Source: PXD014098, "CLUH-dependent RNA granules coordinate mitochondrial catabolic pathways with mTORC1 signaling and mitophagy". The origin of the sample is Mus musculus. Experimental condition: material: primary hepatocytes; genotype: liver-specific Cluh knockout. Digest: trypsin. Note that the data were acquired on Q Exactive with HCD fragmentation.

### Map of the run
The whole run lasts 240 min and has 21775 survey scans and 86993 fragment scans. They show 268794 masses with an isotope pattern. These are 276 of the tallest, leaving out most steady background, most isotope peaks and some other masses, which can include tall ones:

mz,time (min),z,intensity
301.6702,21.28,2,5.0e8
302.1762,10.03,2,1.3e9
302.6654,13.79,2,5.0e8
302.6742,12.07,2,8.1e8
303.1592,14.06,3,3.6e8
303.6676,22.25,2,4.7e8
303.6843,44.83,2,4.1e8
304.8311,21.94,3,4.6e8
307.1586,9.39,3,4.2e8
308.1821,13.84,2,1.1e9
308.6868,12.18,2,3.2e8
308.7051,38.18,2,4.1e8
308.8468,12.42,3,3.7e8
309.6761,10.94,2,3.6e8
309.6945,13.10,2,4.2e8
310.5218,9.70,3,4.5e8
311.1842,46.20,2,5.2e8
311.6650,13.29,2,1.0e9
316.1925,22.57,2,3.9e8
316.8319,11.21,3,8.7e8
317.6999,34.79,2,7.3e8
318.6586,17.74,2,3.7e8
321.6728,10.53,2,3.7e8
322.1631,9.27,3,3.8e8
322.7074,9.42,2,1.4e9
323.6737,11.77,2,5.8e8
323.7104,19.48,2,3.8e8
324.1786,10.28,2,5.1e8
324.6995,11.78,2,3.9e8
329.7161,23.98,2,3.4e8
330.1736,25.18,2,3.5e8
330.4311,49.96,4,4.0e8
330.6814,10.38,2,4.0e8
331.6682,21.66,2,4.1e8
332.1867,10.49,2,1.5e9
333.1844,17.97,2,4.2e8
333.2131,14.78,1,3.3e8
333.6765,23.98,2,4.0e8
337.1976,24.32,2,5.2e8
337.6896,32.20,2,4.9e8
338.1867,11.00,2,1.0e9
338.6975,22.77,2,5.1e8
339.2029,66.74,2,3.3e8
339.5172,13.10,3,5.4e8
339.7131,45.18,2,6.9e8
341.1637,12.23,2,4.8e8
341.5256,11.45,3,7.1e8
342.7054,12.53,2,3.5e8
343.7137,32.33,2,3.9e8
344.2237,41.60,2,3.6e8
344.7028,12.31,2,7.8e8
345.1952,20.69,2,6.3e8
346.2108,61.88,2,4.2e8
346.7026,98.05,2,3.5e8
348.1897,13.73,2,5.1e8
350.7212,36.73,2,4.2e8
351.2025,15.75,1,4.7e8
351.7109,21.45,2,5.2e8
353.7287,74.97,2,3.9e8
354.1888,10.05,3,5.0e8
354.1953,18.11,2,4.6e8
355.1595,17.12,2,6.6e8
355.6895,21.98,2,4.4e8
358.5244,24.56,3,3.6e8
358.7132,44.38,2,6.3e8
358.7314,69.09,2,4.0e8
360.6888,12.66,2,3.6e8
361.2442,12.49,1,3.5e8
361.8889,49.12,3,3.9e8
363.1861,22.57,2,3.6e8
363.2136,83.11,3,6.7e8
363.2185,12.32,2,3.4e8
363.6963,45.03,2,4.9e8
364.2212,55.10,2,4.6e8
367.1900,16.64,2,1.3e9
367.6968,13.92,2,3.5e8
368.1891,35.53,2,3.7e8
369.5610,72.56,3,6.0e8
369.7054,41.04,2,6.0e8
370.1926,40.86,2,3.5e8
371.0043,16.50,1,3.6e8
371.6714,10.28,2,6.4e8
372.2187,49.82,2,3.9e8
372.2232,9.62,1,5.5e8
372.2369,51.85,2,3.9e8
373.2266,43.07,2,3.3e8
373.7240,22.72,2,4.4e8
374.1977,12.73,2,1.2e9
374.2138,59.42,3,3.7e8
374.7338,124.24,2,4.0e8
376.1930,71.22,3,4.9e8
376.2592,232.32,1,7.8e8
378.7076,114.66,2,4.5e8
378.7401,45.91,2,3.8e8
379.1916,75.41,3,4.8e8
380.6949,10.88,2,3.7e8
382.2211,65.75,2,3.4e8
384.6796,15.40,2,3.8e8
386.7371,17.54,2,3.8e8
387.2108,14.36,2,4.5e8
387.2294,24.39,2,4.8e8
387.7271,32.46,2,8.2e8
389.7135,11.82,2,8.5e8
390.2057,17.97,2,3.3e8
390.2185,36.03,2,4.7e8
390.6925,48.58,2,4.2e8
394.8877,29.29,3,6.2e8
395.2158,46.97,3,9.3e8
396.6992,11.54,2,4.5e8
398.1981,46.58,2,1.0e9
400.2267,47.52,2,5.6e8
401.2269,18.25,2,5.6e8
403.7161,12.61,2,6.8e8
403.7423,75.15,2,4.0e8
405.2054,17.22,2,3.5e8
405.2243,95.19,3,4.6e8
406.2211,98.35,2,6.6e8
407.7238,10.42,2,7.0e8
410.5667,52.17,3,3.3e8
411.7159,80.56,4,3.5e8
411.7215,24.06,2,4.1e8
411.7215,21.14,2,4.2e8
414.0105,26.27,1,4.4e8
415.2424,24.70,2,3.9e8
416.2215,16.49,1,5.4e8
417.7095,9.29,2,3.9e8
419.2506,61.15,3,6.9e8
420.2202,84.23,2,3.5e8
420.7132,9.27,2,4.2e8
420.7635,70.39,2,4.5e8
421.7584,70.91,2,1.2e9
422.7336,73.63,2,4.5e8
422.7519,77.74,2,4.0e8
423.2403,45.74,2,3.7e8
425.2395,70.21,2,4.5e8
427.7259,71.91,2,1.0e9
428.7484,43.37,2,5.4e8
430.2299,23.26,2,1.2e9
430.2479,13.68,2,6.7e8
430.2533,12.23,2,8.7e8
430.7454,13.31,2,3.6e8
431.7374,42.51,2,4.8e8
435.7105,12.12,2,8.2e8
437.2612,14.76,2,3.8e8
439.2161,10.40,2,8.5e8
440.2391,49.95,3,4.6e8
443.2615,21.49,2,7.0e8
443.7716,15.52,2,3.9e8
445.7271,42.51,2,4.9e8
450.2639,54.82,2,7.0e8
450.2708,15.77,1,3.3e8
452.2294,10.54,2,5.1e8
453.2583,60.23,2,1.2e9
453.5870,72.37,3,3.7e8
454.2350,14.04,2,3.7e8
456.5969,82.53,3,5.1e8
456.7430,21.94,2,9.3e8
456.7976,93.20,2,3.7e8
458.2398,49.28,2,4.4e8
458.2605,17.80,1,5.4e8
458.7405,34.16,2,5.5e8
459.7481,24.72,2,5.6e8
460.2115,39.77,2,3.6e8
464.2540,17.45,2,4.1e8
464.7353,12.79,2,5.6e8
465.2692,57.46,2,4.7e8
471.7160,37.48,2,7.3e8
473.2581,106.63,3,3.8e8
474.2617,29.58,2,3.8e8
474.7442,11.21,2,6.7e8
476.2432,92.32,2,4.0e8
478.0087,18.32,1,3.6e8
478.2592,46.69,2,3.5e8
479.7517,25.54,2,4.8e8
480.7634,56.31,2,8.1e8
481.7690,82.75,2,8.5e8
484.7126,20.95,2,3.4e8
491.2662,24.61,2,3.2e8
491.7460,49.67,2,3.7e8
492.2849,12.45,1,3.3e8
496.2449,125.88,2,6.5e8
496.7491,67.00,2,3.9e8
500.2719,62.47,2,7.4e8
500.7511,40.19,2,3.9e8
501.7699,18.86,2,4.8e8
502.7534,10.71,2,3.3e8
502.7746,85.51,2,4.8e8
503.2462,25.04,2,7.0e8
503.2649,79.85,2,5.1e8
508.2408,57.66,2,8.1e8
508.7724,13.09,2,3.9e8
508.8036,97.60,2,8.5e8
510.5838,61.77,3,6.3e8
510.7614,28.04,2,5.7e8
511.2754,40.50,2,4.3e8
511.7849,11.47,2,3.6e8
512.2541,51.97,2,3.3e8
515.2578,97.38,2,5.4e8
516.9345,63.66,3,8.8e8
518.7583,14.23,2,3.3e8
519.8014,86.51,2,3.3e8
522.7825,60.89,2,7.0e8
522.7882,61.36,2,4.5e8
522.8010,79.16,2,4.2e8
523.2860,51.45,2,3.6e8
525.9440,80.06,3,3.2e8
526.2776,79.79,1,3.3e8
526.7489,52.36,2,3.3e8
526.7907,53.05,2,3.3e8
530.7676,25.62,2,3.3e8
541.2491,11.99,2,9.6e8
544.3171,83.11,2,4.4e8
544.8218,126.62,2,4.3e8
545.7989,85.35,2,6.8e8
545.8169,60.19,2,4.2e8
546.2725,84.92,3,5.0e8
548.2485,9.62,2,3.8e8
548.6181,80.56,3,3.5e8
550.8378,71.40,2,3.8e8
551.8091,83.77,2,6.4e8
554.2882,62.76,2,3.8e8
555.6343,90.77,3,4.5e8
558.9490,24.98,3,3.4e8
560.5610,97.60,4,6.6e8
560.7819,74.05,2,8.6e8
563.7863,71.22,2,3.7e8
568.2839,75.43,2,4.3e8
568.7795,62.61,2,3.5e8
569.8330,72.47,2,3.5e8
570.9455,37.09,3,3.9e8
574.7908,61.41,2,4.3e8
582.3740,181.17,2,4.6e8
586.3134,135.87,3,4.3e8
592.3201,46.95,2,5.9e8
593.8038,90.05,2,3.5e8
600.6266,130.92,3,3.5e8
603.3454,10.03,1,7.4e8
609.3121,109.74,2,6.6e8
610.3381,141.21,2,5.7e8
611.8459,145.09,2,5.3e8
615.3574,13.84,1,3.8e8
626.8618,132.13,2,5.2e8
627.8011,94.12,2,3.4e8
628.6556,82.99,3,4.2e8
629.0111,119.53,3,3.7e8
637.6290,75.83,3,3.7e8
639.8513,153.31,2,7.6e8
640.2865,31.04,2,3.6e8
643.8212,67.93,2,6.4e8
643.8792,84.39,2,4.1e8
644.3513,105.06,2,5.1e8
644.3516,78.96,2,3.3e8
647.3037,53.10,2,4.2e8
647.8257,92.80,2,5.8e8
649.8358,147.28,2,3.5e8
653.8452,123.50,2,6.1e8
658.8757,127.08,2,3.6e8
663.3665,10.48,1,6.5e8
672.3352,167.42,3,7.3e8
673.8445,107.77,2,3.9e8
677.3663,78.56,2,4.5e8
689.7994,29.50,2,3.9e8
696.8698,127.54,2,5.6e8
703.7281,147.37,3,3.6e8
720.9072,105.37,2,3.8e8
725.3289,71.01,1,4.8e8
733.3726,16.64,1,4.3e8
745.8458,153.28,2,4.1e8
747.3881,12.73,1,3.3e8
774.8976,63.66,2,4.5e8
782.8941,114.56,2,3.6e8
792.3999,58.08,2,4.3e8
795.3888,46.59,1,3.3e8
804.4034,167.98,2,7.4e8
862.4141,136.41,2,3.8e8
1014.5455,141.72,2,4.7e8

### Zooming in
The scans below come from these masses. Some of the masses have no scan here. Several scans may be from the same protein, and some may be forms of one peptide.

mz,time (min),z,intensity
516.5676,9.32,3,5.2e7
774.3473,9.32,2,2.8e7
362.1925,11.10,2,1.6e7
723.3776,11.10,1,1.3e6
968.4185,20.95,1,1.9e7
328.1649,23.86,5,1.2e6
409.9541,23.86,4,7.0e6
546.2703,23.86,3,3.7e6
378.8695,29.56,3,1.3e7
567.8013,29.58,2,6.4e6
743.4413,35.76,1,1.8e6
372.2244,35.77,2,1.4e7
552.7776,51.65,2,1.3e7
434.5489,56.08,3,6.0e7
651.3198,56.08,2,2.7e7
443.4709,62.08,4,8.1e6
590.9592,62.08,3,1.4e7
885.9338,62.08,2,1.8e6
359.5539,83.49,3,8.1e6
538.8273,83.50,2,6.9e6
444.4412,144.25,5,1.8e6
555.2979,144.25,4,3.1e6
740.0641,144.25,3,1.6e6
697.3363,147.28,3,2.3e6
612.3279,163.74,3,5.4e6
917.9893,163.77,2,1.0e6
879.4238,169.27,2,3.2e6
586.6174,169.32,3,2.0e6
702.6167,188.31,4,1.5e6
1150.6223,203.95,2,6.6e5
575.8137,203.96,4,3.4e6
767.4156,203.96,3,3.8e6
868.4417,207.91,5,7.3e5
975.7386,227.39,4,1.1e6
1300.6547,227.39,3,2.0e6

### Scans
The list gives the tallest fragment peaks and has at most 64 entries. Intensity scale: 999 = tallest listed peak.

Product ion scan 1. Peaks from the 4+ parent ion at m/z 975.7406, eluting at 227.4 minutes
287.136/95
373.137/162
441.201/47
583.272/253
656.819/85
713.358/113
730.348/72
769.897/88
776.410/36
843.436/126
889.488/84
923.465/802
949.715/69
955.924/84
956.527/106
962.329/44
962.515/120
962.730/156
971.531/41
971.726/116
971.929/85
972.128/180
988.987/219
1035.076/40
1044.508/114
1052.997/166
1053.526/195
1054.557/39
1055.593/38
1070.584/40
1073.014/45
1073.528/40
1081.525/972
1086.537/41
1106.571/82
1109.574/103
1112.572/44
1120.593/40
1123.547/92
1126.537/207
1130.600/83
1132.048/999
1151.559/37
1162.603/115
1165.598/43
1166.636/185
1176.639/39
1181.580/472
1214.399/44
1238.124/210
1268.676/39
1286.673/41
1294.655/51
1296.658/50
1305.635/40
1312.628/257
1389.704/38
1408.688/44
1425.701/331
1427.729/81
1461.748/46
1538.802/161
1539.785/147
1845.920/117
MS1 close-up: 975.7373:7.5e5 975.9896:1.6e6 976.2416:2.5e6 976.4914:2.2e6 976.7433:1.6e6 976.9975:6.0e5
Call: GGEEPLPEGLFWLLVTGQMPTEEQVSWLSREWAK (probable, 90%)
Source protein: Citrate synthase, mitochondrial (Cs, Q9CZU6)
Peak assignments: 287.136 (internal TGQ); 373.137 (b4); 583.272 (b6); 776.410 (y6); 889.488 (y7); 923.465 (y15++); 988.987 (y16++); 1044.508 (y17-NH3++); 1052.997 (y17++); 1073.014 (y18-NH3++); 1081.525 (y18++); 1106.571 (y28+++); 1123.547 (y19-NH3++); 1126.537 (b11); 1132.048 (y19++); 1162.603 (y9); 1181.580 (y20++); 1238.124 (y21++); 1294.655 (y22++); 1312.628 (b12); 1389.704 (y11); 1425.701 (b13); 1538.802 (b14); 1845.920 (y15)

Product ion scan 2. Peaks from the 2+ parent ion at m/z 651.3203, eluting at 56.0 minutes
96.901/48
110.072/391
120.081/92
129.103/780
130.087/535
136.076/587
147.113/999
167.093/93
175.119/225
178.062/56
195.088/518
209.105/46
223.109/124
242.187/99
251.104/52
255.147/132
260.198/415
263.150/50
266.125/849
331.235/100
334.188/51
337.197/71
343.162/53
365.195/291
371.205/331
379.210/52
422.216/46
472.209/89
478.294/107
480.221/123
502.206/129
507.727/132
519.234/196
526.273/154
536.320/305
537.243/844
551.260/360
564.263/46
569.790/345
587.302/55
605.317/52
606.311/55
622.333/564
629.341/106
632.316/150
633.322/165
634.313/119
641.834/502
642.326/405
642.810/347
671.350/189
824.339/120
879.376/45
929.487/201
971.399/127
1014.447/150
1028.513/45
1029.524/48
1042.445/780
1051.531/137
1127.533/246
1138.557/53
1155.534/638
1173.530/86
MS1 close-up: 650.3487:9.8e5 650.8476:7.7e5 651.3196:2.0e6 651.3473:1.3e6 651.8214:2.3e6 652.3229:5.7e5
Call: YSC[Carbamidomethyl]QREFALK (confident, 99%)
Source protein: Citrate synthase, mitochondrial (Cs, Q9CZU6)
Peak assignments: 120.081 (imm(F)); 129.103 (y1-H2O); 130.087 (y1-NH3); 136.076 (imm(Y)); 147.113 (y1); 223.109 (a2); 242.187 (y2-H2O); 251.104 (b2); 260.198 (y2); 331.235 (y3); 526.273 (y8++); 569.790 (y9++); 642.810 (parent-NH3++); 824.339 (b6); 971.399 (b7); 1014.447 (a8); 1042.445 (b8); 1051.531 (y8); 1127.533 (a9); 1155.534 (b9)

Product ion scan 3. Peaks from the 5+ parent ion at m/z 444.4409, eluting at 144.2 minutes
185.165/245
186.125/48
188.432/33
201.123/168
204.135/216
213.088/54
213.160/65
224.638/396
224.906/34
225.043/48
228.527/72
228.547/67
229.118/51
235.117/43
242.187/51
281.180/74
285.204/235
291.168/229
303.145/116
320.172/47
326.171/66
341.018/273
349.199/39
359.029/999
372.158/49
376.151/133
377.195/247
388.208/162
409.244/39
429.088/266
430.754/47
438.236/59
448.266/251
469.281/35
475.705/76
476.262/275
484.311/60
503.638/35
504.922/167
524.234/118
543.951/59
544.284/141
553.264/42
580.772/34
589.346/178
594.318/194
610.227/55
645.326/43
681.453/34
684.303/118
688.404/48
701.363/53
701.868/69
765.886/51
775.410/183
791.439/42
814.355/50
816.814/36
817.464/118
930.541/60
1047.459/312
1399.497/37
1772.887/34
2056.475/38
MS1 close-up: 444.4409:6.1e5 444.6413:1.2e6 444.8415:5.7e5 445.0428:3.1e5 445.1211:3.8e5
Call: YRGVLVELKLPHEMDFSGK (confident, 99%)
Source protein: Glycine dehydrogenase (decarboxylating), mitochondrial (Gldc, Q91W43)
Peak assignments: 186.125 (y2-H2O); 204.135 (y2); 291.168 (y3); 303.145 (b2-NH3); 320.172 (b2); 349.199 (a3); 377.195 (b3); 438.236 (y4); 448.266 (a4); 469.281 (b12+++); 475.705 (y8++); 476.262 (b4); 484.311 (internal ELKL); 524.234 (y9++); 543.951 (y14+++); 553.264 (y5); 580.772 (y10++); 589.346 (b5); 594.318 (b15+++); 610.227 (internal PHEMD); 684.303 (y6); 701.363 (y12++); 701.868 (y12++ iso1); 765.886 (y13++); 817.464 (b7); 930.541 (b8); 1047.459 (y9)

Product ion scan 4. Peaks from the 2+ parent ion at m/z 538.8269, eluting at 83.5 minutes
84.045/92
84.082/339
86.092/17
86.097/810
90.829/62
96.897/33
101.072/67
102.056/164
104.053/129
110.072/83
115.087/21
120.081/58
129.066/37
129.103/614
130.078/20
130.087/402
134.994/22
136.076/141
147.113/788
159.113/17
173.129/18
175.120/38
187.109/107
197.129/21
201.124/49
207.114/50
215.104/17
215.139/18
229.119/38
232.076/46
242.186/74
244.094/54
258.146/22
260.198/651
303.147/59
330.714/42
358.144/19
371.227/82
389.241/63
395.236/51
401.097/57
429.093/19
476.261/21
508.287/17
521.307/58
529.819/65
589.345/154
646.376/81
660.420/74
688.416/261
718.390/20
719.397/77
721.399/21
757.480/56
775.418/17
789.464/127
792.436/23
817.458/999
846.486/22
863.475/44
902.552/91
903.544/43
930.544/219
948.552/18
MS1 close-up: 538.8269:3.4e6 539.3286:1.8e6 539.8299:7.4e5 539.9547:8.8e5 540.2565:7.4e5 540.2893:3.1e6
Against scan 3, this peptide measures about 1141.53 Da lighter. Recurring here: that scan's b4, b5, b7 and b8.
Call: YRGVLVELK (confident, 99%)
Source protein: Glycine dehydrogenase (decarboxylating), mitochondrial (Gldc, Q91W43)
Peak assignments: 84.045 (imm(E-H2O)); 84.082 (imm(K-NH3)); 86.097 (imm(L/I)); 102.056 (imm(E)); 129.103 (y1-H2O); 130.087 (y1-NH3); 136.076 (imm(Y)); 147.113 (y1); 201.124 (internal VE-CO); 229.119 (internal VE); 242.186 (y2-H2O); 260.198 (y2); 303.147 (b2-NH3); 371.227 (y3-H2O); 389.241 (y3); 476.261 (b4); 529.819 (parent-H2O++); 589.345 (b5); 660.420 (a6); 688.416 (b6); 757.480 (y7); 789.464 (a7); 817.458 (b7); 902.552 (a8); 930.544 (b8)

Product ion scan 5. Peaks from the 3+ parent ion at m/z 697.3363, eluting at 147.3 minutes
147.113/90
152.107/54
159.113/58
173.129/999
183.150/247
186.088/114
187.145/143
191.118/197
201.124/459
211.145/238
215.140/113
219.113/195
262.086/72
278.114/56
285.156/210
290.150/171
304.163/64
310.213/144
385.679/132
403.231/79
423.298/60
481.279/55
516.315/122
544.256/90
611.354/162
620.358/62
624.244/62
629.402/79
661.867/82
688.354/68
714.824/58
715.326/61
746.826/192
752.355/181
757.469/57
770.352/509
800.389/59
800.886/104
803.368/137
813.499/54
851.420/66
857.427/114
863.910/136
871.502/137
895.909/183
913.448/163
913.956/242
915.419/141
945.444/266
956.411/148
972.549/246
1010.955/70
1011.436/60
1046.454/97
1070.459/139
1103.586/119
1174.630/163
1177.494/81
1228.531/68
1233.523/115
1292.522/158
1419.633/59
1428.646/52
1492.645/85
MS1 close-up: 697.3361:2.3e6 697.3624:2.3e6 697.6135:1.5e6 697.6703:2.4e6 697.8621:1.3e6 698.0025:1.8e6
Call: TVVGQITVDMMYGGMRGM[Oxidation]K (possible, 50%); TVVGQITVDMMYGGM[Oxidation]RGMK (possible, 45%)
Positional isomers that this scan does not fully resolve.
Source protein: Citrate synthase, mitochondrial (Cs, Q9CZU6)
Peak assignments, taking the likeliest candidate: 147.113 (y1); 173.129 (a2); 201.124 (b2); 278.114 (internal YGG); 285.156 (internal VGQ); 688.354 (y7-CH4SO); 714.824 (y13-CH4SO++); 715.326 (y13-CH4SO++ iso1); 746.826 (y13++); 752.355 (y7); 803.368 (y14++); 851.420 (y8-CH4SO); 863.910 (y16-CH4SO++); 895.909 (y16++); 913.448 (y17-CH4SO++); 913.956 (y17-CH4SO++ iso1); 915.419 (y8); 945.444 (y17++); 1046.454 (y9); 1177.494 (y10); 1228.531 (y11-CH4SO); 1292.522 (y11); 1428.646 (y13-CH4SO); 1492.645 (y13)
Probable second peptide in the scan: LTPLVLKPFGNSVSVYNGEPEHMEK, 4+, precursor 697.11. Ions: 215.140 (b2); 544.256 (y4); 770.352 (y6); 956.411 (y8); 1070.459 (y9); 1233.523 (y10); 1419.633 (y12)

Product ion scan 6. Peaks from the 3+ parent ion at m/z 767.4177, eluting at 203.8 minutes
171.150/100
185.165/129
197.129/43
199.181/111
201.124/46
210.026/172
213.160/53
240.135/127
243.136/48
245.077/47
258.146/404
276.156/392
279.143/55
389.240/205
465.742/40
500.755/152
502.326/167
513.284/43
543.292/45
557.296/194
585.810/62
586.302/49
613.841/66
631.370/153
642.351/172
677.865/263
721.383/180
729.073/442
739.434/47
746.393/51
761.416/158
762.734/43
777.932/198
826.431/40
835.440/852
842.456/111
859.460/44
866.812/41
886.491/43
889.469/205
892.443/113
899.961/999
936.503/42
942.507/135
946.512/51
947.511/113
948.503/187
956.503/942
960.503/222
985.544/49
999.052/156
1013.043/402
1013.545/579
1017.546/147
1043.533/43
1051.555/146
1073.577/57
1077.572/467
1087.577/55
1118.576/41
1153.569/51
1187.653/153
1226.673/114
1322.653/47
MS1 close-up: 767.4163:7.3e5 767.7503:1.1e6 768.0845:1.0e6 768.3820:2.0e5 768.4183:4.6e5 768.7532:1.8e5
Call: DRREMLQALGLASIDELIEK (confident, 99%)
Source protein: Glycine dehydrogenase (decarboxylating), mitochondrial (Gldc, Q91W43)
Peak assignments: 201.124 (internal SI); 243.136 (internal EL); 245.077 (internal DE); 258.146 (y2-H2O); 276.156 (y2); 279.143 (b4++); 389.240 (y3); 500.755 (b8++); 502.326 (y4); 557.296 (b9++); 585.810 (b10++); 631.370 (y5); 642.351 (b11++); 677.865 (b12++); 721.383 (b13++); 729.073 (y19+++); 746.393 (y6); 761.416 (parent-H2O+++); 777.932 (b14++); 826.431 (b15-H2O++); 835.440 (b15++); 842.456 (y7-NH3); 899.961 (b16++); 946.512 (y8); 947.511 (b17-H2O++); 956.503 (b17++); 1013.043 (b18++); 1013.545 (b18++ iso1); 1017.546 (y9); 1077.572 (b19++); 1153.569 (b10-NH3); 1187.653 (y11)

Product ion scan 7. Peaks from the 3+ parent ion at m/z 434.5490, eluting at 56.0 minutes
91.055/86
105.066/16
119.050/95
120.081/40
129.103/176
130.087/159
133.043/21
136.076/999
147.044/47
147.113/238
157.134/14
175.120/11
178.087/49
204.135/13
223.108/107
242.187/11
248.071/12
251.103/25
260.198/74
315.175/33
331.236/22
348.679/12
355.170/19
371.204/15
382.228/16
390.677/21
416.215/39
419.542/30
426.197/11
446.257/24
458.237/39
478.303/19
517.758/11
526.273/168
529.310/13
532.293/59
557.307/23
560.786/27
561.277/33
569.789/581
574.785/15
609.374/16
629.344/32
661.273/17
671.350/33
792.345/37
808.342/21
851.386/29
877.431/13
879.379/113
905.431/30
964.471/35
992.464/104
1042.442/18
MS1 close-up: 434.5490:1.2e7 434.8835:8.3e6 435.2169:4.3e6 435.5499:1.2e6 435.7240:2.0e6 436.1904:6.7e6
Same neutral mass as scan 2, in a different charge state and at about the same time. The peaks in common include scan 2's b2, b8, y1, y2, y3, y8++ and y9++.
Call: YSC[Carbamidomethyl]QREFALK (confident, 99%)
Source protein: Citrate synthase, mitochondrial (Cs, Q9CZU6)
Peak assignments: 120.081 (imm(F)); 129.103 (y1-H2O); 130.087 (y1-NH3); 133.043 (imm(C(cam))); 136.076 (imm(Y)); 147.113 (y1); 223.108 (a2); 242.187 (y2-H2O); 248.071 (internal SC[Carbamidomethyl]); 251.103 (b2); 260.198 (y2); 331.236 (y3); 382.228 (y6++); 446.257 (y7++); 478.303 (y4); 517.758 (y8-NH3++); 526.273 (y8++); 560.786 (y9-H2O++); 561.277 (y9-NH3++); 569.789 (y9++); 1042.442 (b8)

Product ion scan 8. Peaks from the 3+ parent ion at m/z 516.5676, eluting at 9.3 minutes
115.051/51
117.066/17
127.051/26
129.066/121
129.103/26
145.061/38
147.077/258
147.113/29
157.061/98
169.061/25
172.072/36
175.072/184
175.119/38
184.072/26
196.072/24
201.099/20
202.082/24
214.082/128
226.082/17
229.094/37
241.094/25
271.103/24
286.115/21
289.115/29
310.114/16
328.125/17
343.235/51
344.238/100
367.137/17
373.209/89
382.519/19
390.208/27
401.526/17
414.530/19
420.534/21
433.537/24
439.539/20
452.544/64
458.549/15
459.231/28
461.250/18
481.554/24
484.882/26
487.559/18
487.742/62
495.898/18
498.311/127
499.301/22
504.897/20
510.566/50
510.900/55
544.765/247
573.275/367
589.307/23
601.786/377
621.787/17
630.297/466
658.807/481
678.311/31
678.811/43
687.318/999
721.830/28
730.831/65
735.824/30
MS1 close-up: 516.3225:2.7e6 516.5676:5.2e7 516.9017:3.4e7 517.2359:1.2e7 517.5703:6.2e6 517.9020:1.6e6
Call: SSGGGGGGGGGDRGAAGASR (confident, 99%)
Source protein: Glycine dehydrogenase (decarboxylating), mitochondrial (Gldc, Q91W43)
Peak assignments: 115.051 (internal GG); 117.066 (internal SG-CO); 127.051 (internal SG-H2O); 129.066 (internal GA); 145.061 (internal SG); 147.077 (a2); 157.061 (b2-H2O); 172.072 (internal GGG); 175.072 (b2); 175.119 (y1); 184.072 (internal SGG-H2O); 202.082 (internal SGG); 214.082 (b3-H2O); 229.094 (internal GGGG); 271.103 (b4-H2O); 289.115 (b4); 328.125 (b5-H2O); 373.209 (y8++); 390.208 (y4); 439.539 (y17+++); 458.549 (y18+++); 459.231 (y10++); 461.250 (y5); 487.559 (y19+++); 487.742 (y11++); 510.566 (parent-H2O+++); 510.900 (parent-H2O+++ iso1); 544.765 (y13++); 573.275 (y14++); 589.307 (y7); 601.786 (y15++); 621.787 (y16-NH3++); 630.297 (y16++); 658.807 (y17++); 678.311 (y18-H2O++); 678.811 (y18-NH3++); 687.318 (y18++); 721.830 (y19-H2O++); 730.831 (y19++)

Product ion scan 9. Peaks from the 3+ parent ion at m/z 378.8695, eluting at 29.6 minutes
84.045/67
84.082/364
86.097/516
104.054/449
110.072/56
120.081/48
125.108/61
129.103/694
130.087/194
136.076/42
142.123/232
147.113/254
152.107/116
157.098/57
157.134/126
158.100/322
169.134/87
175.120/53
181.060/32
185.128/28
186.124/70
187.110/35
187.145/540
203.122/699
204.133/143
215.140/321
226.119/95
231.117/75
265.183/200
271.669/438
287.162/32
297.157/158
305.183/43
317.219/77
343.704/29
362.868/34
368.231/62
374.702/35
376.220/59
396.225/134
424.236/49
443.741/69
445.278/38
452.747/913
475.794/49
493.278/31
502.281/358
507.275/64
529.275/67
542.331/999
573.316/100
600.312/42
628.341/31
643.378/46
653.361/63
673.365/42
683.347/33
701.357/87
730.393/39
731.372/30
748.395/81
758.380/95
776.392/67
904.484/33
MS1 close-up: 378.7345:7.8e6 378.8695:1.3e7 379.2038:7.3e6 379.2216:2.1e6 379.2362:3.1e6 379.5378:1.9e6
Call: MVGVTRDATGK (confident, 99%)
Source protein: Glycine dehydrogenase (decarboxylating), mitochondrial (Gldc, Q91W43)
Peak assignments: 84.082 (imm(K-NH3)); 104.054 (imm(M)); 129.103 (y1-H2O); 130.087 (y1-NH3); 147.113 (y1); 186.124 (y2-H2O); 187.110 (y2-NH3); 203.122 (a2); 204.133 (y2); 231.117 (b2); 305.183 (y3); 374.702 (y7++); 376.220 (y4); 424.236 (y8++); 443.741 (y9-H2O++); 452.747 (y9++); 493.278 (y10-H2O++); 502.281 (y10++); 730.393 (y7-H2O); 731.372 (y7-NH3); 748.395 (y7); 904.484 (y9)
Probable second peptide in the scan: LTPQAVK, 2+, precursor 378.73. Ions: 215.140 (b2); 317.219 (y3); 445.278 (y4); 542.331 (y5); 643.378 (y6)

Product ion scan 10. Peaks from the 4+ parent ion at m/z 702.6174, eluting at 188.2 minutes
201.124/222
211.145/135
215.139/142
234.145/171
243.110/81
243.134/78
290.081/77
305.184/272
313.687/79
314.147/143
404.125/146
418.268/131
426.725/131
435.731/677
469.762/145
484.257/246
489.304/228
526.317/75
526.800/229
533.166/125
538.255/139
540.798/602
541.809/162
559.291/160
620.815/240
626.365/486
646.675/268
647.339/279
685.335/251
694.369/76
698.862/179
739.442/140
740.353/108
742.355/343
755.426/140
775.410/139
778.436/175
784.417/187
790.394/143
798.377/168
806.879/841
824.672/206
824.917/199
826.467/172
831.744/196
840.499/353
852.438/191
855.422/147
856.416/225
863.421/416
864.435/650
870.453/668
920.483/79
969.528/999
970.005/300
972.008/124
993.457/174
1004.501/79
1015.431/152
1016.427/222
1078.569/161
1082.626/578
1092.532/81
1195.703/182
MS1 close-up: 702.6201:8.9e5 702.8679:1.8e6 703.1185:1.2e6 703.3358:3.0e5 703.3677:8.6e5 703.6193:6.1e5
Call: RPLKMEDPIC[Carbamidomethyl]ENEILETLHAIASK (confident, 99%)
Source protein: Glycine dehydrogenase (decarboxylating), mitochondrial (Gldc, Q91W43)
Peak assignments: 201.124 (y4-NH3++); 211.145 (internal PL); 215.139 (internal TL); 234.145 (y2); 243.134 (internal EI); 290.081 (internal C[Carbamidomethyl]E); 305.184 (y3); 313.687 (y6++); 404.125 (internal C[Carbamidomethyl]EN); 418.268 (y4); 426.725 (b7-H2O++); 435.731 (b7++); 484.257 (b8++); 489.304 (y5); 533.166 (internal C[Carbamidomethyl]ENE); 538.255 (b13+++); 540.798 (b9++); 541.809 (y10++); 620.815 (b10++); 626.365 (y6); 646.675 (y17+++); 685.335 (b11++); 739.442 (y7); 742.355 (b12++); 755.426 (b6); 775.410 (y14-H2O++); 784.417 (y14++); 806.879 (b13++); 840.499 (y8); 852.438 (b7-H2O); 855.422 (y15-H2O++); 863.421 (b14++); 864.435 (y15++); 870.453 (b7); 969.528 (y9); 1082.626 (y10); 1195.703 (y11)

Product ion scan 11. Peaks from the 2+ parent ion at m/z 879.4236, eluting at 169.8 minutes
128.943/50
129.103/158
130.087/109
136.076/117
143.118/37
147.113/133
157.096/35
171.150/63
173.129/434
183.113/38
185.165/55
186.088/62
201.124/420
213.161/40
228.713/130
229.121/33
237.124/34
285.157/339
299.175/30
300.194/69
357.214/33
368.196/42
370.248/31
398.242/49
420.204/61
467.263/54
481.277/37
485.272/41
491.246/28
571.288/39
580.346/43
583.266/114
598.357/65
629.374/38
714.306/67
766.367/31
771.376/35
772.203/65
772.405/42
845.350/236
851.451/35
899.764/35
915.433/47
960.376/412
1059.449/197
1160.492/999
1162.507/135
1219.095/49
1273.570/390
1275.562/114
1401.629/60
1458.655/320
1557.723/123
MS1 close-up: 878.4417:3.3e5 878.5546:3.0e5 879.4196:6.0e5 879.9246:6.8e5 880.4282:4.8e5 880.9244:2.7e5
Call: TVVGQITVDMMYGGMR (confident, 99%)
Source protein: Citrate synthase, mitochondrial (Cs, Q9CZU6)
Peak assignments: 129.103 (internal VG-CO); 136.076 (imm(Y)); 157.096 (internal VG); 173.129 (a2); 183.113 (b2-H2O); 186.088 (internal GQ); 201.124 (b2); 285.157 (internal VGQ); 300.194 (b3); 357.214 (b4); 398.242 (internal VGQI); 420.204 (y4); 467.263 (b5-H2O); 485.272 (b5); 580.346 (b6-H2O); 583.266 (y5); 598.357 (b6); 714.306 (y6); 845.350 (y7); 960.376 (y8); 1059.449 (y9); 1160.492 (y10); 1273.570 (y11); 1401.629 (y12); 1458.655 (y13); 1557.723 (y14)

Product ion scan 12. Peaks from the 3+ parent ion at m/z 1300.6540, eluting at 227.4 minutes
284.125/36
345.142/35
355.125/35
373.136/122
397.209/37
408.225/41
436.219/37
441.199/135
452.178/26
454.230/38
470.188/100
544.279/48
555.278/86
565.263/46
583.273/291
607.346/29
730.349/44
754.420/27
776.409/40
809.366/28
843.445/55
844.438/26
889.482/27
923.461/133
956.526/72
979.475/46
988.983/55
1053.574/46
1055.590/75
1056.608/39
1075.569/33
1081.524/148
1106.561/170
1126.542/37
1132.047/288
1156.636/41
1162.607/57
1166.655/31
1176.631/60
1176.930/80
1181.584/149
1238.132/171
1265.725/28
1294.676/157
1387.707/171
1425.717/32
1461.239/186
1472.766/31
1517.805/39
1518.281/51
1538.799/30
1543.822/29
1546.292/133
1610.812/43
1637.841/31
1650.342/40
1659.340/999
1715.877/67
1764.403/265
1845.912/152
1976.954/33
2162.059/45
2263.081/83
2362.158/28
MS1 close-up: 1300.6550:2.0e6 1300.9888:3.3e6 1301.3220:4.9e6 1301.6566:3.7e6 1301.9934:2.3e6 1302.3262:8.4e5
The same neutral mass as scan 1, at another charge and at about the same time. Recurring here: scan 1's y15, y15++, y16++, y18++, y19++, y20++, y21++ and y22++.
Call: GGEEPLPEGLFWLLVTGQMPTEEQVSWLSREWAK (confident, 99%)
Source protein: Citrate synthase, mitochondrial (Cs, Q9CZU6)
Peak assignments: 284.125 (internal PEG); 345.142 (a4); 355.125 (b4-H2O); 373.136 (b4); 397.209 (internal LPEG); 452.178 (b5-H2O); 470.188 (b5); 544.279 (internal PEGLF); 555.278 (a6); 565.263 (b6-H2O); 583.273 (b6); 607.346 (internal PLPEGL); 776.409 (y6); 809.366 (b8); 889.482 (y7); 923.461 (y15++); 979.475 (b10); 988.983 (y16++); 1075.569 (y8); 1081.524 (y18++); 1126.542 (b11); 1132.047 (y19++); 1162.607 (y9); 1181.584 (y20++); 1238.132 (y21++); 1294.676 (y22++); 1387.707 (y23++); 1425.717 (b13); 1461.239 (y24++); 1538.799 (b14); 1546.292 (y26++); 1610.812 (y27++); 1650.342 (y28-H2O++); 1659.340 (y28++); 1715.877 (y29++); 1764.403 (y30++); 1845.912 (y15); 1976.954 (y16); 2162.059 (y18); 2263.081 (y19); 2362.158 (y20)

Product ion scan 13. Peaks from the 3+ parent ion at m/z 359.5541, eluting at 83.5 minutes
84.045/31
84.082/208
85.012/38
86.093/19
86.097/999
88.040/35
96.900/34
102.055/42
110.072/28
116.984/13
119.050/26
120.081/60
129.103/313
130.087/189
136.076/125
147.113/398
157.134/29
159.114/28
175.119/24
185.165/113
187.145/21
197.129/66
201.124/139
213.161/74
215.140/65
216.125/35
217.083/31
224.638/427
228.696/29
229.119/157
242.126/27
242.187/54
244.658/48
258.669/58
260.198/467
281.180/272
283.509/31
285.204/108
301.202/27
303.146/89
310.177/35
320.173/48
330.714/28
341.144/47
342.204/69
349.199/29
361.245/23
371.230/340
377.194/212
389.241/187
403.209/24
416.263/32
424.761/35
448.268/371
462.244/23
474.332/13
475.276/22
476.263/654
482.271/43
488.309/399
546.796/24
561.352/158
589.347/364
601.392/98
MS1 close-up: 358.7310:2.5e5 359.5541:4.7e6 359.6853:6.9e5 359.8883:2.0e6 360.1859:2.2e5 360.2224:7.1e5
The same neutral mass as scan 4, at another charge and at about the same time. Recurring here: that scan's b4, b5, y1, y2 and y3.
Call: YRGVLVELK (confident, 99%)
Source protein: Glycine dehydrogenase (decarboxylating), mitochondrial (Gldc, Q91W43)
Peak assignments: 84.045 (imm(E-H2O)); 84.082 (imm(K-NH3)); 86.097 (imm(L/I)); 102.055 (imm(E)); 129.103 (y1-H2O); 130.087 (y1-NH3); 136.076 (imm(Y)); 147.113 (y1); 185.165 (internal VL-CO); 201.124 (internal VE-CO); 213.161 (internal VL); 229.119 (internal VE); 242.187 (y2-H2O); 244.658 (y4++); 260.198 (y2); 301.202 (y5++); 303.146 (b2-NH3); 320.173 (b2); 342.204 (internal LVE); 349.199 (a3); 371.230 (y3-H2O); 377.194 (b3); 389.241 (y3); 448.268 (a4); 476.263 (b4); 488.309 (y4); 561.352 (a5); 589.347 (b5); 601.392 (y5)

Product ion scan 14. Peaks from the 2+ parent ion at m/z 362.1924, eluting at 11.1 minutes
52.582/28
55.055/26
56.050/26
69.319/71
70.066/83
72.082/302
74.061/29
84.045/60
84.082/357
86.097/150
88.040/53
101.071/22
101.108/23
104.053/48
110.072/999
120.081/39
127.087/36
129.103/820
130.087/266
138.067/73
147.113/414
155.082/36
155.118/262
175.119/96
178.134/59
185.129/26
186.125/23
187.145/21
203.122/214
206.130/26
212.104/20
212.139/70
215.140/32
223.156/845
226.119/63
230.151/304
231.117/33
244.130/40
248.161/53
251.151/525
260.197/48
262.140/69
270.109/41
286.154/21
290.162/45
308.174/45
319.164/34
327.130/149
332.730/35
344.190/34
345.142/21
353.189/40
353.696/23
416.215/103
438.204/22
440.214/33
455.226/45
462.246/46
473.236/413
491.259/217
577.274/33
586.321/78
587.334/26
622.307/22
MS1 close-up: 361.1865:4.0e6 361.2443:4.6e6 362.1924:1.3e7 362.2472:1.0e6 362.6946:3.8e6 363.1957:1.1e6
Call: HIGPGDK (confident, 99%)
Source protein: Glycine dehydrogenase (decarboxylating), mitochondrial (Gldc, Q91W43)
Peak assignments: 70.066 (imm(P)); 84.082 (imm(K-NH3)); 86.097 (imm(L/I)); 88.040 (imm(D)); 101.108 (imm(K)); 110.072 (imm(H)); 127.087 (internal GP-CO); 129.103 (y1-H2O); 130.087 (y1-NH3); 147.113 (y1); 155.082 (internal GP); 212.104 (internal GPG); 223.156 (a2); 244.130 (y2-H2O); 251.151 (b2); 262.140 (y2); 270.109 (internal PGD); 290.162 (b3-H2O); 308.174 (b3); 319.164 (y3); 327.130 (internal GPGD); 353.189 (parent-H2O++); 416.215 (y4); 455.226 (y5-H2O); 462.246 (b5); 473.236 (y5); 577.274 (b6); 586.321 (y6)

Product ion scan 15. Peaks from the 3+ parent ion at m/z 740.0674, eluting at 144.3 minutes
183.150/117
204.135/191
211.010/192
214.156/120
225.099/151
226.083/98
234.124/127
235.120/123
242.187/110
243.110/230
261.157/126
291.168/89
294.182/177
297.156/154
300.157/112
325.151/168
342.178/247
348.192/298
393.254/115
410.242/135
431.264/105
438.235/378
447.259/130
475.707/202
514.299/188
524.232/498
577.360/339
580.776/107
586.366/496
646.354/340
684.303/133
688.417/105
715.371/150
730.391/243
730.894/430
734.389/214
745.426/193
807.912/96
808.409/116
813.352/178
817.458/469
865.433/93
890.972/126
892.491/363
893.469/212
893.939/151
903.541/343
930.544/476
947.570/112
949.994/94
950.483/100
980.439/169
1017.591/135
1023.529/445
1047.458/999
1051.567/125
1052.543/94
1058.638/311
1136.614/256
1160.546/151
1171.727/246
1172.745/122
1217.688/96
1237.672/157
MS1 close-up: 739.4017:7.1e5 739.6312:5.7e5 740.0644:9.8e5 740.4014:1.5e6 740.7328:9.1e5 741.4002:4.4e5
The same neutral mass as scan 3, in a different charge state and at about the same time. Shared peaks include that scan's y2, y3, y4, y6, y8++, y9, y9++ and y10++.
Call: YRGVLVELKLPHEMDFSGK (probable, 90%)
Source protein: Glycine dehydrogenase (decarboxylating), mitochondrial (Gldc, Q91W43)
Peak assignments: 204.135 (y2); 235.120 (internal PH); 242.187 (internal LK); 291.168 (y3); 438.235 (y4); 475.707 (y8++); 524.232 (y9++); 577.360 (b10-H2O++); 580.776 (y10++); 586.366 (b10++); 684.303 (y6); 688.417 (b6); 734.389 (parent-NH3+++); 813.352 (y7); 817.458 (b7); 890.972 (b15++); 930.544 (b8); 1047.458 (y9); 1058.638 (b9); 1160.546 (y10); 1171.727 (b10)

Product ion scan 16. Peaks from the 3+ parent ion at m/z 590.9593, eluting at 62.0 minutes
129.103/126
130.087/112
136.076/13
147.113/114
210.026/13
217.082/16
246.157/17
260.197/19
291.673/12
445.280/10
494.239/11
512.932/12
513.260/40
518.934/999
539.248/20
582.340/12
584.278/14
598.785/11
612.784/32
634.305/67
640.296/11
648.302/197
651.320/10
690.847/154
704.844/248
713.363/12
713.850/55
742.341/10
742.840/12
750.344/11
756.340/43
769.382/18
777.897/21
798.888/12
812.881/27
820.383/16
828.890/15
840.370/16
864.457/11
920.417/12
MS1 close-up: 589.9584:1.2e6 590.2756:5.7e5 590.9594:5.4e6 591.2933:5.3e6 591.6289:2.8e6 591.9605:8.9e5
Call: TDPRYSC[Carbamidomethyl]QREFALK (probable, 90%)
Source protein: Citrate synthase, mitochondrial (Cs, Q9CZU6)
Peak assignments: 129.103 (y1-H2O); 130.087 (y1-NH3); 136.076 (imm(Y)); 147.113 (y1); 217.082 (b2); 260.197 (y2); 518.934 (y12+++); 651.320 (y10++); 756.340 (b12++); 769.382 (y12-NH3++); 777.897 (y12++); 812.881 (b13++)

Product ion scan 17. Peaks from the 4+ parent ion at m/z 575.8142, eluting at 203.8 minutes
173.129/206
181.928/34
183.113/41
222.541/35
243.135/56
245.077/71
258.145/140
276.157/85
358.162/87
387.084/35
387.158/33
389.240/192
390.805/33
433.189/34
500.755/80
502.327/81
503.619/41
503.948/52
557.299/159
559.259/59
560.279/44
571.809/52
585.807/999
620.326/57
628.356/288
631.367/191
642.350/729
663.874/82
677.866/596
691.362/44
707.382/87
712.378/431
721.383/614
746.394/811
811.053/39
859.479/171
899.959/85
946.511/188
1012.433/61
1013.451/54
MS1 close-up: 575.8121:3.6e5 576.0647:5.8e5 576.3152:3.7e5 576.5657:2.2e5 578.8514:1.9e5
Same neutral mass as scan 6, at another charge and at about the same time. The peaks in common include that scan's b13++, b16++, y2, y3, y4, y5, y6 and y8.
Call: DRREMLQALGLASIDELIEK (confident, 99%)
Source protein: Glycine dehydrogenase (decarboxylating), mitochondrial (Gldc, Q91W43)
Peak assignments: 243.135 (internal EL); 245.077 (internal DE); 258.145 (y2-H2O); 276.157 (y2); 358.162 (internal IDE); 389.240 (y3); 500.755 (b8++); 502.327 (y4); 557.299 (b9++); 585.807 (b10++); 631.367 (y5); 642.350 (b11++); 677.866 (b12++); 712.378 (b13-H2O++); 721.383 (b13++); 746.394 (y6); 859.479 (y7); 899.959 (b16++); 946.511 (y8)

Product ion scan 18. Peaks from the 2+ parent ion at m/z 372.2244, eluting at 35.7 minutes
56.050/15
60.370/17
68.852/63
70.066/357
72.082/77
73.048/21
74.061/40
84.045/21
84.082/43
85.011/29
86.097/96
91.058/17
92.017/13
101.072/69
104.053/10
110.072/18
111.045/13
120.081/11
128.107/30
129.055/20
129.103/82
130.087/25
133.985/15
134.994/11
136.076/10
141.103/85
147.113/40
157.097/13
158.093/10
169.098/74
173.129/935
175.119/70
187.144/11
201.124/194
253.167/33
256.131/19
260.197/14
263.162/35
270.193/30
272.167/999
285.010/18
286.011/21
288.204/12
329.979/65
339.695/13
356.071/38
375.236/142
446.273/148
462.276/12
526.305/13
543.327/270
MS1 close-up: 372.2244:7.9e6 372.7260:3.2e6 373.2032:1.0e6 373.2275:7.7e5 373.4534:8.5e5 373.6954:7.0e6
Call: TVPASIR (confident, 99%)
Source protein: Glycine dehydrogenase (decarboxylating), mitochondrial (Gldc, Q91W43)
Peak assignments: 70.066 (imm(P)); 72.082 (imm(V)); 74.061 (a1); 86.097 (imm(L/I)); 141.103 (internal PA-CO); 158.093 (y1-NH3); 169.098 (internal PA); 173.129 (a2); 175.119 (y1); 201.124 (b2); 256.131 (internal PAS); 263.162 (y5-H2O++); 270.193 (y2-H2O); 272.167 (y5++); 288.204 (y2); 375.236 (y3); 446.273 (y4); 526.305 (y5-NH3); 543.327 (y5)

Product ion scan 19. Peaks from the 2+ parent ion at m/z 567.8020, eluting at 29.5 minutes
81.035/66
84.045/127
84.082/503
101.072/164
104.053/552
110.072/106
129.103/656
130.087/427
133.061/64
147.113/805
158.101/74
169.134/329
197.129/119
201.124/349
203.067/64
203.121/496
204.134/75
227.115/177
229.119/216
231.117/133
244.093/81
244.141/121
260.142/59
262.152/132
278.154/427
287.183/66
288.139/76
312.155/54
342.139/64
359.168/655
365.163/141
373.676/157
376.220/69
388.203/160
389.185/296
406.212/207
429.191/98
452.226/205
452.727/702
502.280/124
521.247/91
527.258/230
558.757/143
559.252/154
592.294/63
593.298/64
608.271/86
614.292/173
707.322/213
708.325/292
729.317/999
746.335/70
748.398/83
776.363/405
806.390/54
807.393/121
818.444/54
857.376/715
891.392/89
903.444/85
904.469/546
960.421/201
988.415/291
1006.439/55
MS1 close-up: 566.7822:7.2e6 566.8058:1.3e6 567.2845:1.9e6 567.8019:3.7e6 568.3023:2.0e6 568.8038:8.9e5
Same neutral mass as scan 9, at another charge and at about the same time. Shared peaks include that scan's b2, y1, y2, y4, y7 and y10++.
Call: MVGVTRDATGK (confident, 99%)
Source protein: Glycine dehydrogenase (decarboxylating), mitochondrial (Gldc, Q91W43)
Peak assignments: 84.082 (imm(K-NH3)); 104.053 (imm(M)); 129.103 (y1-H2O); 130.087 (y1-NH3); 147.113 (y1); 203.121 (a2); 204.134 (y2); 231.117 (b2); 260.142 (a3); 288.139 (b3); 376.220 (y4); 502.280 (y10++); 748.398 (y7)
Probable second peptide in the scan: VEPVDASGTEK, 2+, precursor 566.28. Ions: 229.119 (b2); 592.294 (y6); 707.322 (y7); 806.390 (y8); 903.444 (y9)

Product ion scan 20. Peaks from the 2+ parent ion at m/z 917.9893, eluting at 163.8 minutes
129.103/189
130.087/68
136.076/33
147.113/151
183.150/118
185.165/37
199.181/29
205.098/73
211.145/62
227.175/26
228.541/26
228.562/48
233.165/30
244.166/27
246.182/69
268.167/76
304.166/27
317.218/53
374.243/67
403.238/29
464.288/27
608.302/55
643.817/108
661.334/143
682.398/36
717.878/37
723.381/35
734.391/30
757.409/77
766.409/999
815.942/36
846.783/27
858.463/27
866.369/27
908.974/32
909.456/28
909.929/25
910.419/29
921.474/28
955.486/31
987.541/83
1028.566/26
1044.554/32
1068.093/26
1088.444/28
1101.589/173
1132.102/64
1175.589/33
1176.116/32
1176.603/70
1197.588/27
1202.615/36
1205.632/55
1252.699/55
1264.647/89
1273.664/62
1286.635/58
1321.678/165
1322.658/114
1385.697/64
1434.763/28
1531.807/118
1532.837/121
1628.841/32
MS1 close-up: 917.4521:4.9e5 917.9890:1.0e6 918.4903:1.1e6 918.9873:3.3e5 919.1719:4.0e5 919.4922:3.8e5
Call: FGVPLGYGGPHAAFFAVK (confident, 99%)
Source protein: Glycine dehydrogenase (decarboxylating), mitochondrial (Gldc, Q91W43)
Peak assignments: 129.103 (y1-H2O); 130.087 (y1-NH3); 136.076 (imm(Y)); 147.113 (y1); 183.150 (internal PL-CO); 205.098 (b2); 211.145 (internal PL); 246.182 (y2); 268.167 (internal PLG); 304.166 (b3); 317.218 (y3); 464.288 (y4); 661.334 (y13++); 682.398 (y6); 717.878 (y14++); 734.391 (b7); 766.409 (y15++); 815.942 (y16++); 908.974 (parent-H2O++); 987.541 (y9); 1044.554 (y10); 1101.589 (y11); 1264.647 (y12); 1321.678 (y13); 1434.763 (y14); 1531.807 (y15)

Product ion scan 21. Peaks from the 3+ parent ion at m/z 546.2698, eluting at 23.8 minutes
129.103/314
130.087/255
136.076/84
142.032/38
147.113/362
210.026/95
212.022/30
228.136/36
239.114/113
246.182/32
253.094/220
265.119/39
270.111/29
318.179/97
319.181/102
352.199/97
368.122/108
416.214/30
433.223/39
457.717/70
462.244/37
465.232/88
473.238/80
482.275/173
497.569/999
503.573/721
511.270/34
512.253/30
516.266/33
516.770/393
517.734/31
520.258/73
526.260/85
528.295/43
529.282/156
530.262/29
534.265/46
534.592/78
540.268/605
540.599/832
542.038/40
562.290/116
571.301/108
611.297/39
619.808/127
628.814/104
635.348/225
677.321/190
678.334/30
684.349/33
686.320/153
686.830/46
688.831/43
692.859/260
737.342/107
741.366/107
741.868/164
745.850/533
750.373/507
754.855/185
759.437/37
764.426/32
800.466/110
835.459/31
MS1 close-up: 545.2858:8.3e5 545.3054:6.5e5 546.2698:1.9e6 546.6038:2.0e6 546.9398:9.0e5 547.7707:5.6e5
Against scan 14, the neutral mass is about 913.42 Da heavier. Recurring here: scan 14's y1, y4 and y5.
Call: HDDFSRRHIGPGDK (confident, 99%)
Source protein: Glycine dehydrogenase (decarboxylating), mitochondrial (Gldc, Q91W43)
Peak assignments: 129.103 (y1-H2O); 130.087 (y1-NH3); 147.113 (y1); 253.094 (b2); 270.111 (internal PGD); 368.122 (b3); 416.214 (y4); 457.717 (b7++); 462.244 (y12+++); 473.238 (y5); 517.734 (b8-NH3++); 540.268 (parent-H2O+++); 540.599 (parent-NH3+++); 611.297 (b10++); 635.348 (y11++); 684.349 (y12-NH3++); 692.859 (y12++); 737.342 (b13-NH3++); 741.366 (y13-H2O++); 741.868 (y13-H2O++ iso1); 745.850 (b13++); 750.373 (y13++)

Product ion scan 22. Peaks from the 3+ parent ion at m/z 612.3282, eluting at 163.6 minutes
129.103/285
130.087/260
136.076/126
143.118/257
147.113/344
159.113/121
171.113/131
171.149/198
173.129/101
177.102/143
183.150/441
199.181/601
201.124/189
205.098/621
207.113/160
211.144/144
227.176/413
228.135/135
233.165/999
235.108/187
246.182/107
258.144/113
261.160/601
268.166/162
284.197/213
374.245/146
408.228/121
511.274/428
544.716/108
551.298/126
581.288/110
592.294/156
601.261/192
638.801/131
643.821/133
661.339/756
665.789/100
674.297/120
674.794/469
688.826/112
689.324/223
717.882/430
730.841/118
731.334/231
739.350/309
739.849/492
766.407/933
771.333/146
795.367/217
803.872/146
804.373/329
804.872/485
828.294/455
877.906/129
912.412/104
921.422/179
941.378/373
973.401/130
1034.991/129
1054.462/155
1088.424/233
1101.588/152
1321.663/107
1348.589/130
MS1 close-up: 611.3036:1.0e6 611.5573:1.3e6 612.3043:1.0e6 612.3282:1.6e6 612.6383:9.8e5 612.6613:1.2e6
Same neutral mass as scan 20, in a different charge state and at about the same time. Recurring here: scan 20's b2, y1, y2, y11, y13, y13++, y14++ and y15++.
Call: FGVPLGYGGPHAAFFAVK (probable, 90%)
Source protein: Glycine dehydrogenase (decarboxylating), mitochondrial (Gldc, Q91W43)
Peak assignments: 129.103 (y1-H2O); 130.087 (y1-NH3); 136.076 (imm(Y)); 147.113 (y1); 159.113 (y3++); 177.102 (a2); 205.098 (b2); 246.182 (y2); 268.166 (internal PLG); 511.274 (y15+++); 551.298 (y11++); 661.339 (y13++); 717.882 (y14++); 766.407 (y15++); 1101.588 (y11); 1321.663 (y13)

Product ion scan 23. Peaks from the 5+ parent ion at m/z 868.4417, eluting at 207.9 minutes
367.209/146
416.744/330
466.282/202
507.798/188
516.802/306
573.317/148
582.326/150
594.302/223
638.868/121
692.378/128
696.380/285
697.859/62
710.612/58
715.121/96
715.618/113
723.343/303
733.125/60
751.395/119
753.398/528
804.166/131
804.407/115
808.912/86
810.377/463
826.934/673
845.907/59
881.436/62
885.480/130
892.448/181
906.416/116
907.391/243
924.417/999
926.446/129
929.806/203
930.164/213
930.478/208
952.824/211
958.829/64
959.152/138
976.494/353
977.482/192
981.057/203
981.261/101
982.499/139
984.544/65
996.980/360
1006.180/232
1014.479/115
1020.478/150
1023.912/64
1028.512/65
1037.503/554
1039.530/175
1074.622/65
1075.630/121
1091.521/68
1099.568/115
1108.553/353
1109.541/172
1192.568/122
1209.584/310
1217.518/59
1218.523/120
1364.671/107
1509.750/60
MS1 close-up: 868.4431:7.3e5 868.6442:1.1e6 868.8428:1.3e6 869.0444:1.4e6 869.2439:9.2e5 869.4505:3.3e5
Call: RAALPSHVVTMLDNFPTNLHPM[Oxidation]SQLSAAITALNSESNFAR (confident, 99%)
Source protein: Citrate synthase, mitochondrial (Cs, Q9CZU6)
Peak assignments: 367.209 (b7++); 416.744 (b8++); 466.282 (b9++); 507.798 (b10-H2O++); 516.802 (b10++); 573.317 (b11-H2O++); 582.326 (b11++); 594.302 (y5); 638.868 (b12++); 696.380 (b13++); 723.343 (y6); 753.398 (b14++); 810.377 (y7); 826.934 (b15++); 906.416 (y8-H2O); 907.391 (y8-NH3); 924.417 (y8); 929.806 (b25+++); 958.829 (b26+++); 982.499 (b27+++); 1006.180 (b28+++); 1020.478 (y9-NH3); 1037.503 (y9); 1091.521 (y10-NH3); 1099.568 (b20-NH3++); 1108.553 (y10); 1192.568 (y11-NH3); 1209.584 (y11)

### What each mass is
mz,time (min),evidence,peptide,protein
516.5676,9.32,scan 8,SSGGGGGGGGGDRGAAGASR,Gldc
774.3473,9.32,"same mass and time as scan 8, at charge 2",SSGGGGGGGGGDRGAAGASR,Gldc
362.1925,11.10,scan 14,HIGPGDK,Gldc
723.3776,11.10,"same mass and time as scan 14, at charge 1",HIGPGDK,Gldc
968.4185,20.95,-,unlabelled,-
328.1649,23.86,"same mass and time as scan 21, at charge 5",HDDFSRRHIGPGDK,Gldc
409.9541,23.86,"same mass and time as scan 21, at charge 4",HDDFSRRHIGPGDK,Gldc
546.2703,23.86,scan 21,HDDFSRRHIGPGDK,Gldc
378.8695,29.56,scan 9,MVGVTRDATGK,Gldc
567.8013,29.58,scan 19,MVGVTRDATGK,Gldc
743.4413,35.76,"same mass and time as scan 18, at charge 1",TVPASIR,Gldc
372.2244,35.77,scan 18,TVPASIR,Gldc
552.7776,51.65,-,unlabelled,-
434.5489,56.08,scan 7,YSC[Carbamidomethyl]QREFALK,Cs
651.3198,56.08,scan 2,YSC[Carbamidomethyl]QREFALK,Cs
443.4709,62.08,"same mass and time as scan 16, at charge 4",TDPRYSC[Carbamidomethyl]QREFALK,Cs
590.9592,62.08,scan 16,TDPRYSC[Carbamidomethyl]QREFALK,Cs
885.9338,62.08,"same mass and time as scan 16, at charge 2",TDPRYSC[Carbamidomethyl]QREFALK,Cs
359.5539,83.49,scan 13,YRGVLVELK,Gldc
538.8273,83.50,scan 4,YRGVLVELK,Gldc
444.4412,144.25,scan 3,YRGVLVELKLPHEMDFSGK,Gldc
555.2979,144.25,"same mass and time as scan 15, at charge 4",YRGVLVELKLPHEMDFSGK,Gldc
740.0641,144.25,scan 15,YRGVLVELKLPHEMDFSGK,Gldc
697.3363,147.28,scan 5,TVVGQITVDMMYGGMRGM[Oxidation]K (site uncertain),Cs
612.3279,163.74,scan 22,FGVPLGYGGPHAAFFAVK,Gldc
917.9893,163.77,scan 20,FGVPLGYGGPHAAFFAVK,Gldc
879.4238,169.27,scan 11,TVVGQITVDMMYGGMR,Cs
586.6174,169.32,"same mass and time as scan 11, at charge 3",TVVGQITVDMMYGGMR,Cs
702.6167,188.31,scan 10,RPLKMEDPIC[Carbamidomethyl]ENEILETLHAIASK,Gldc
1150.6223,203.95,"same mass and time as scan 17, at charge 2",DRREMLQALGLASIDELIEK,Gldc
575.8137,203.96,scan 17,DRREMLQALGLASIDELIEK,Gldc
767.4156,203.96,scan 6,DRREMLQALGLASIDELIEK,Gldc
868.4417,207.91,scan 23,RAALPSHVVTMLDNFPTNLHPM[Oxidation]SQLSAAITALNSESNFAR,Cs
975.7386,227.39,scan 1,GGEEPLPEGLFWLLVTGQMPTEEQVSWLSREWAK,Cs
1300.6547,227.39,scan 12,GGEEPLPEGLFWLLVTGQMPTEEQVSWLSREWAK,Cs

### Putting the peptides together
- Scans 1, 2, 5, 7, 11, 12, 16 and 23: 6 peptides of Citrate synthase, mitochondrial (Cs, Q9CZU6). These scans cover residues 58-76, 110-183 and 353-366 of its 464 residues.
- Scans 3, 4, 6, 8, 9, 10, 13, 14, 15, 17, 18, 19, 20, 21 and 22: 10 peptides of Glycine dehydrogenase (decarboxylating), mitochondrial (Gldc, Q91W43). These scans cover residues 37-56, 65-105, 108-131, 244-262, 325-342 and 353-363 of its 1025 residues.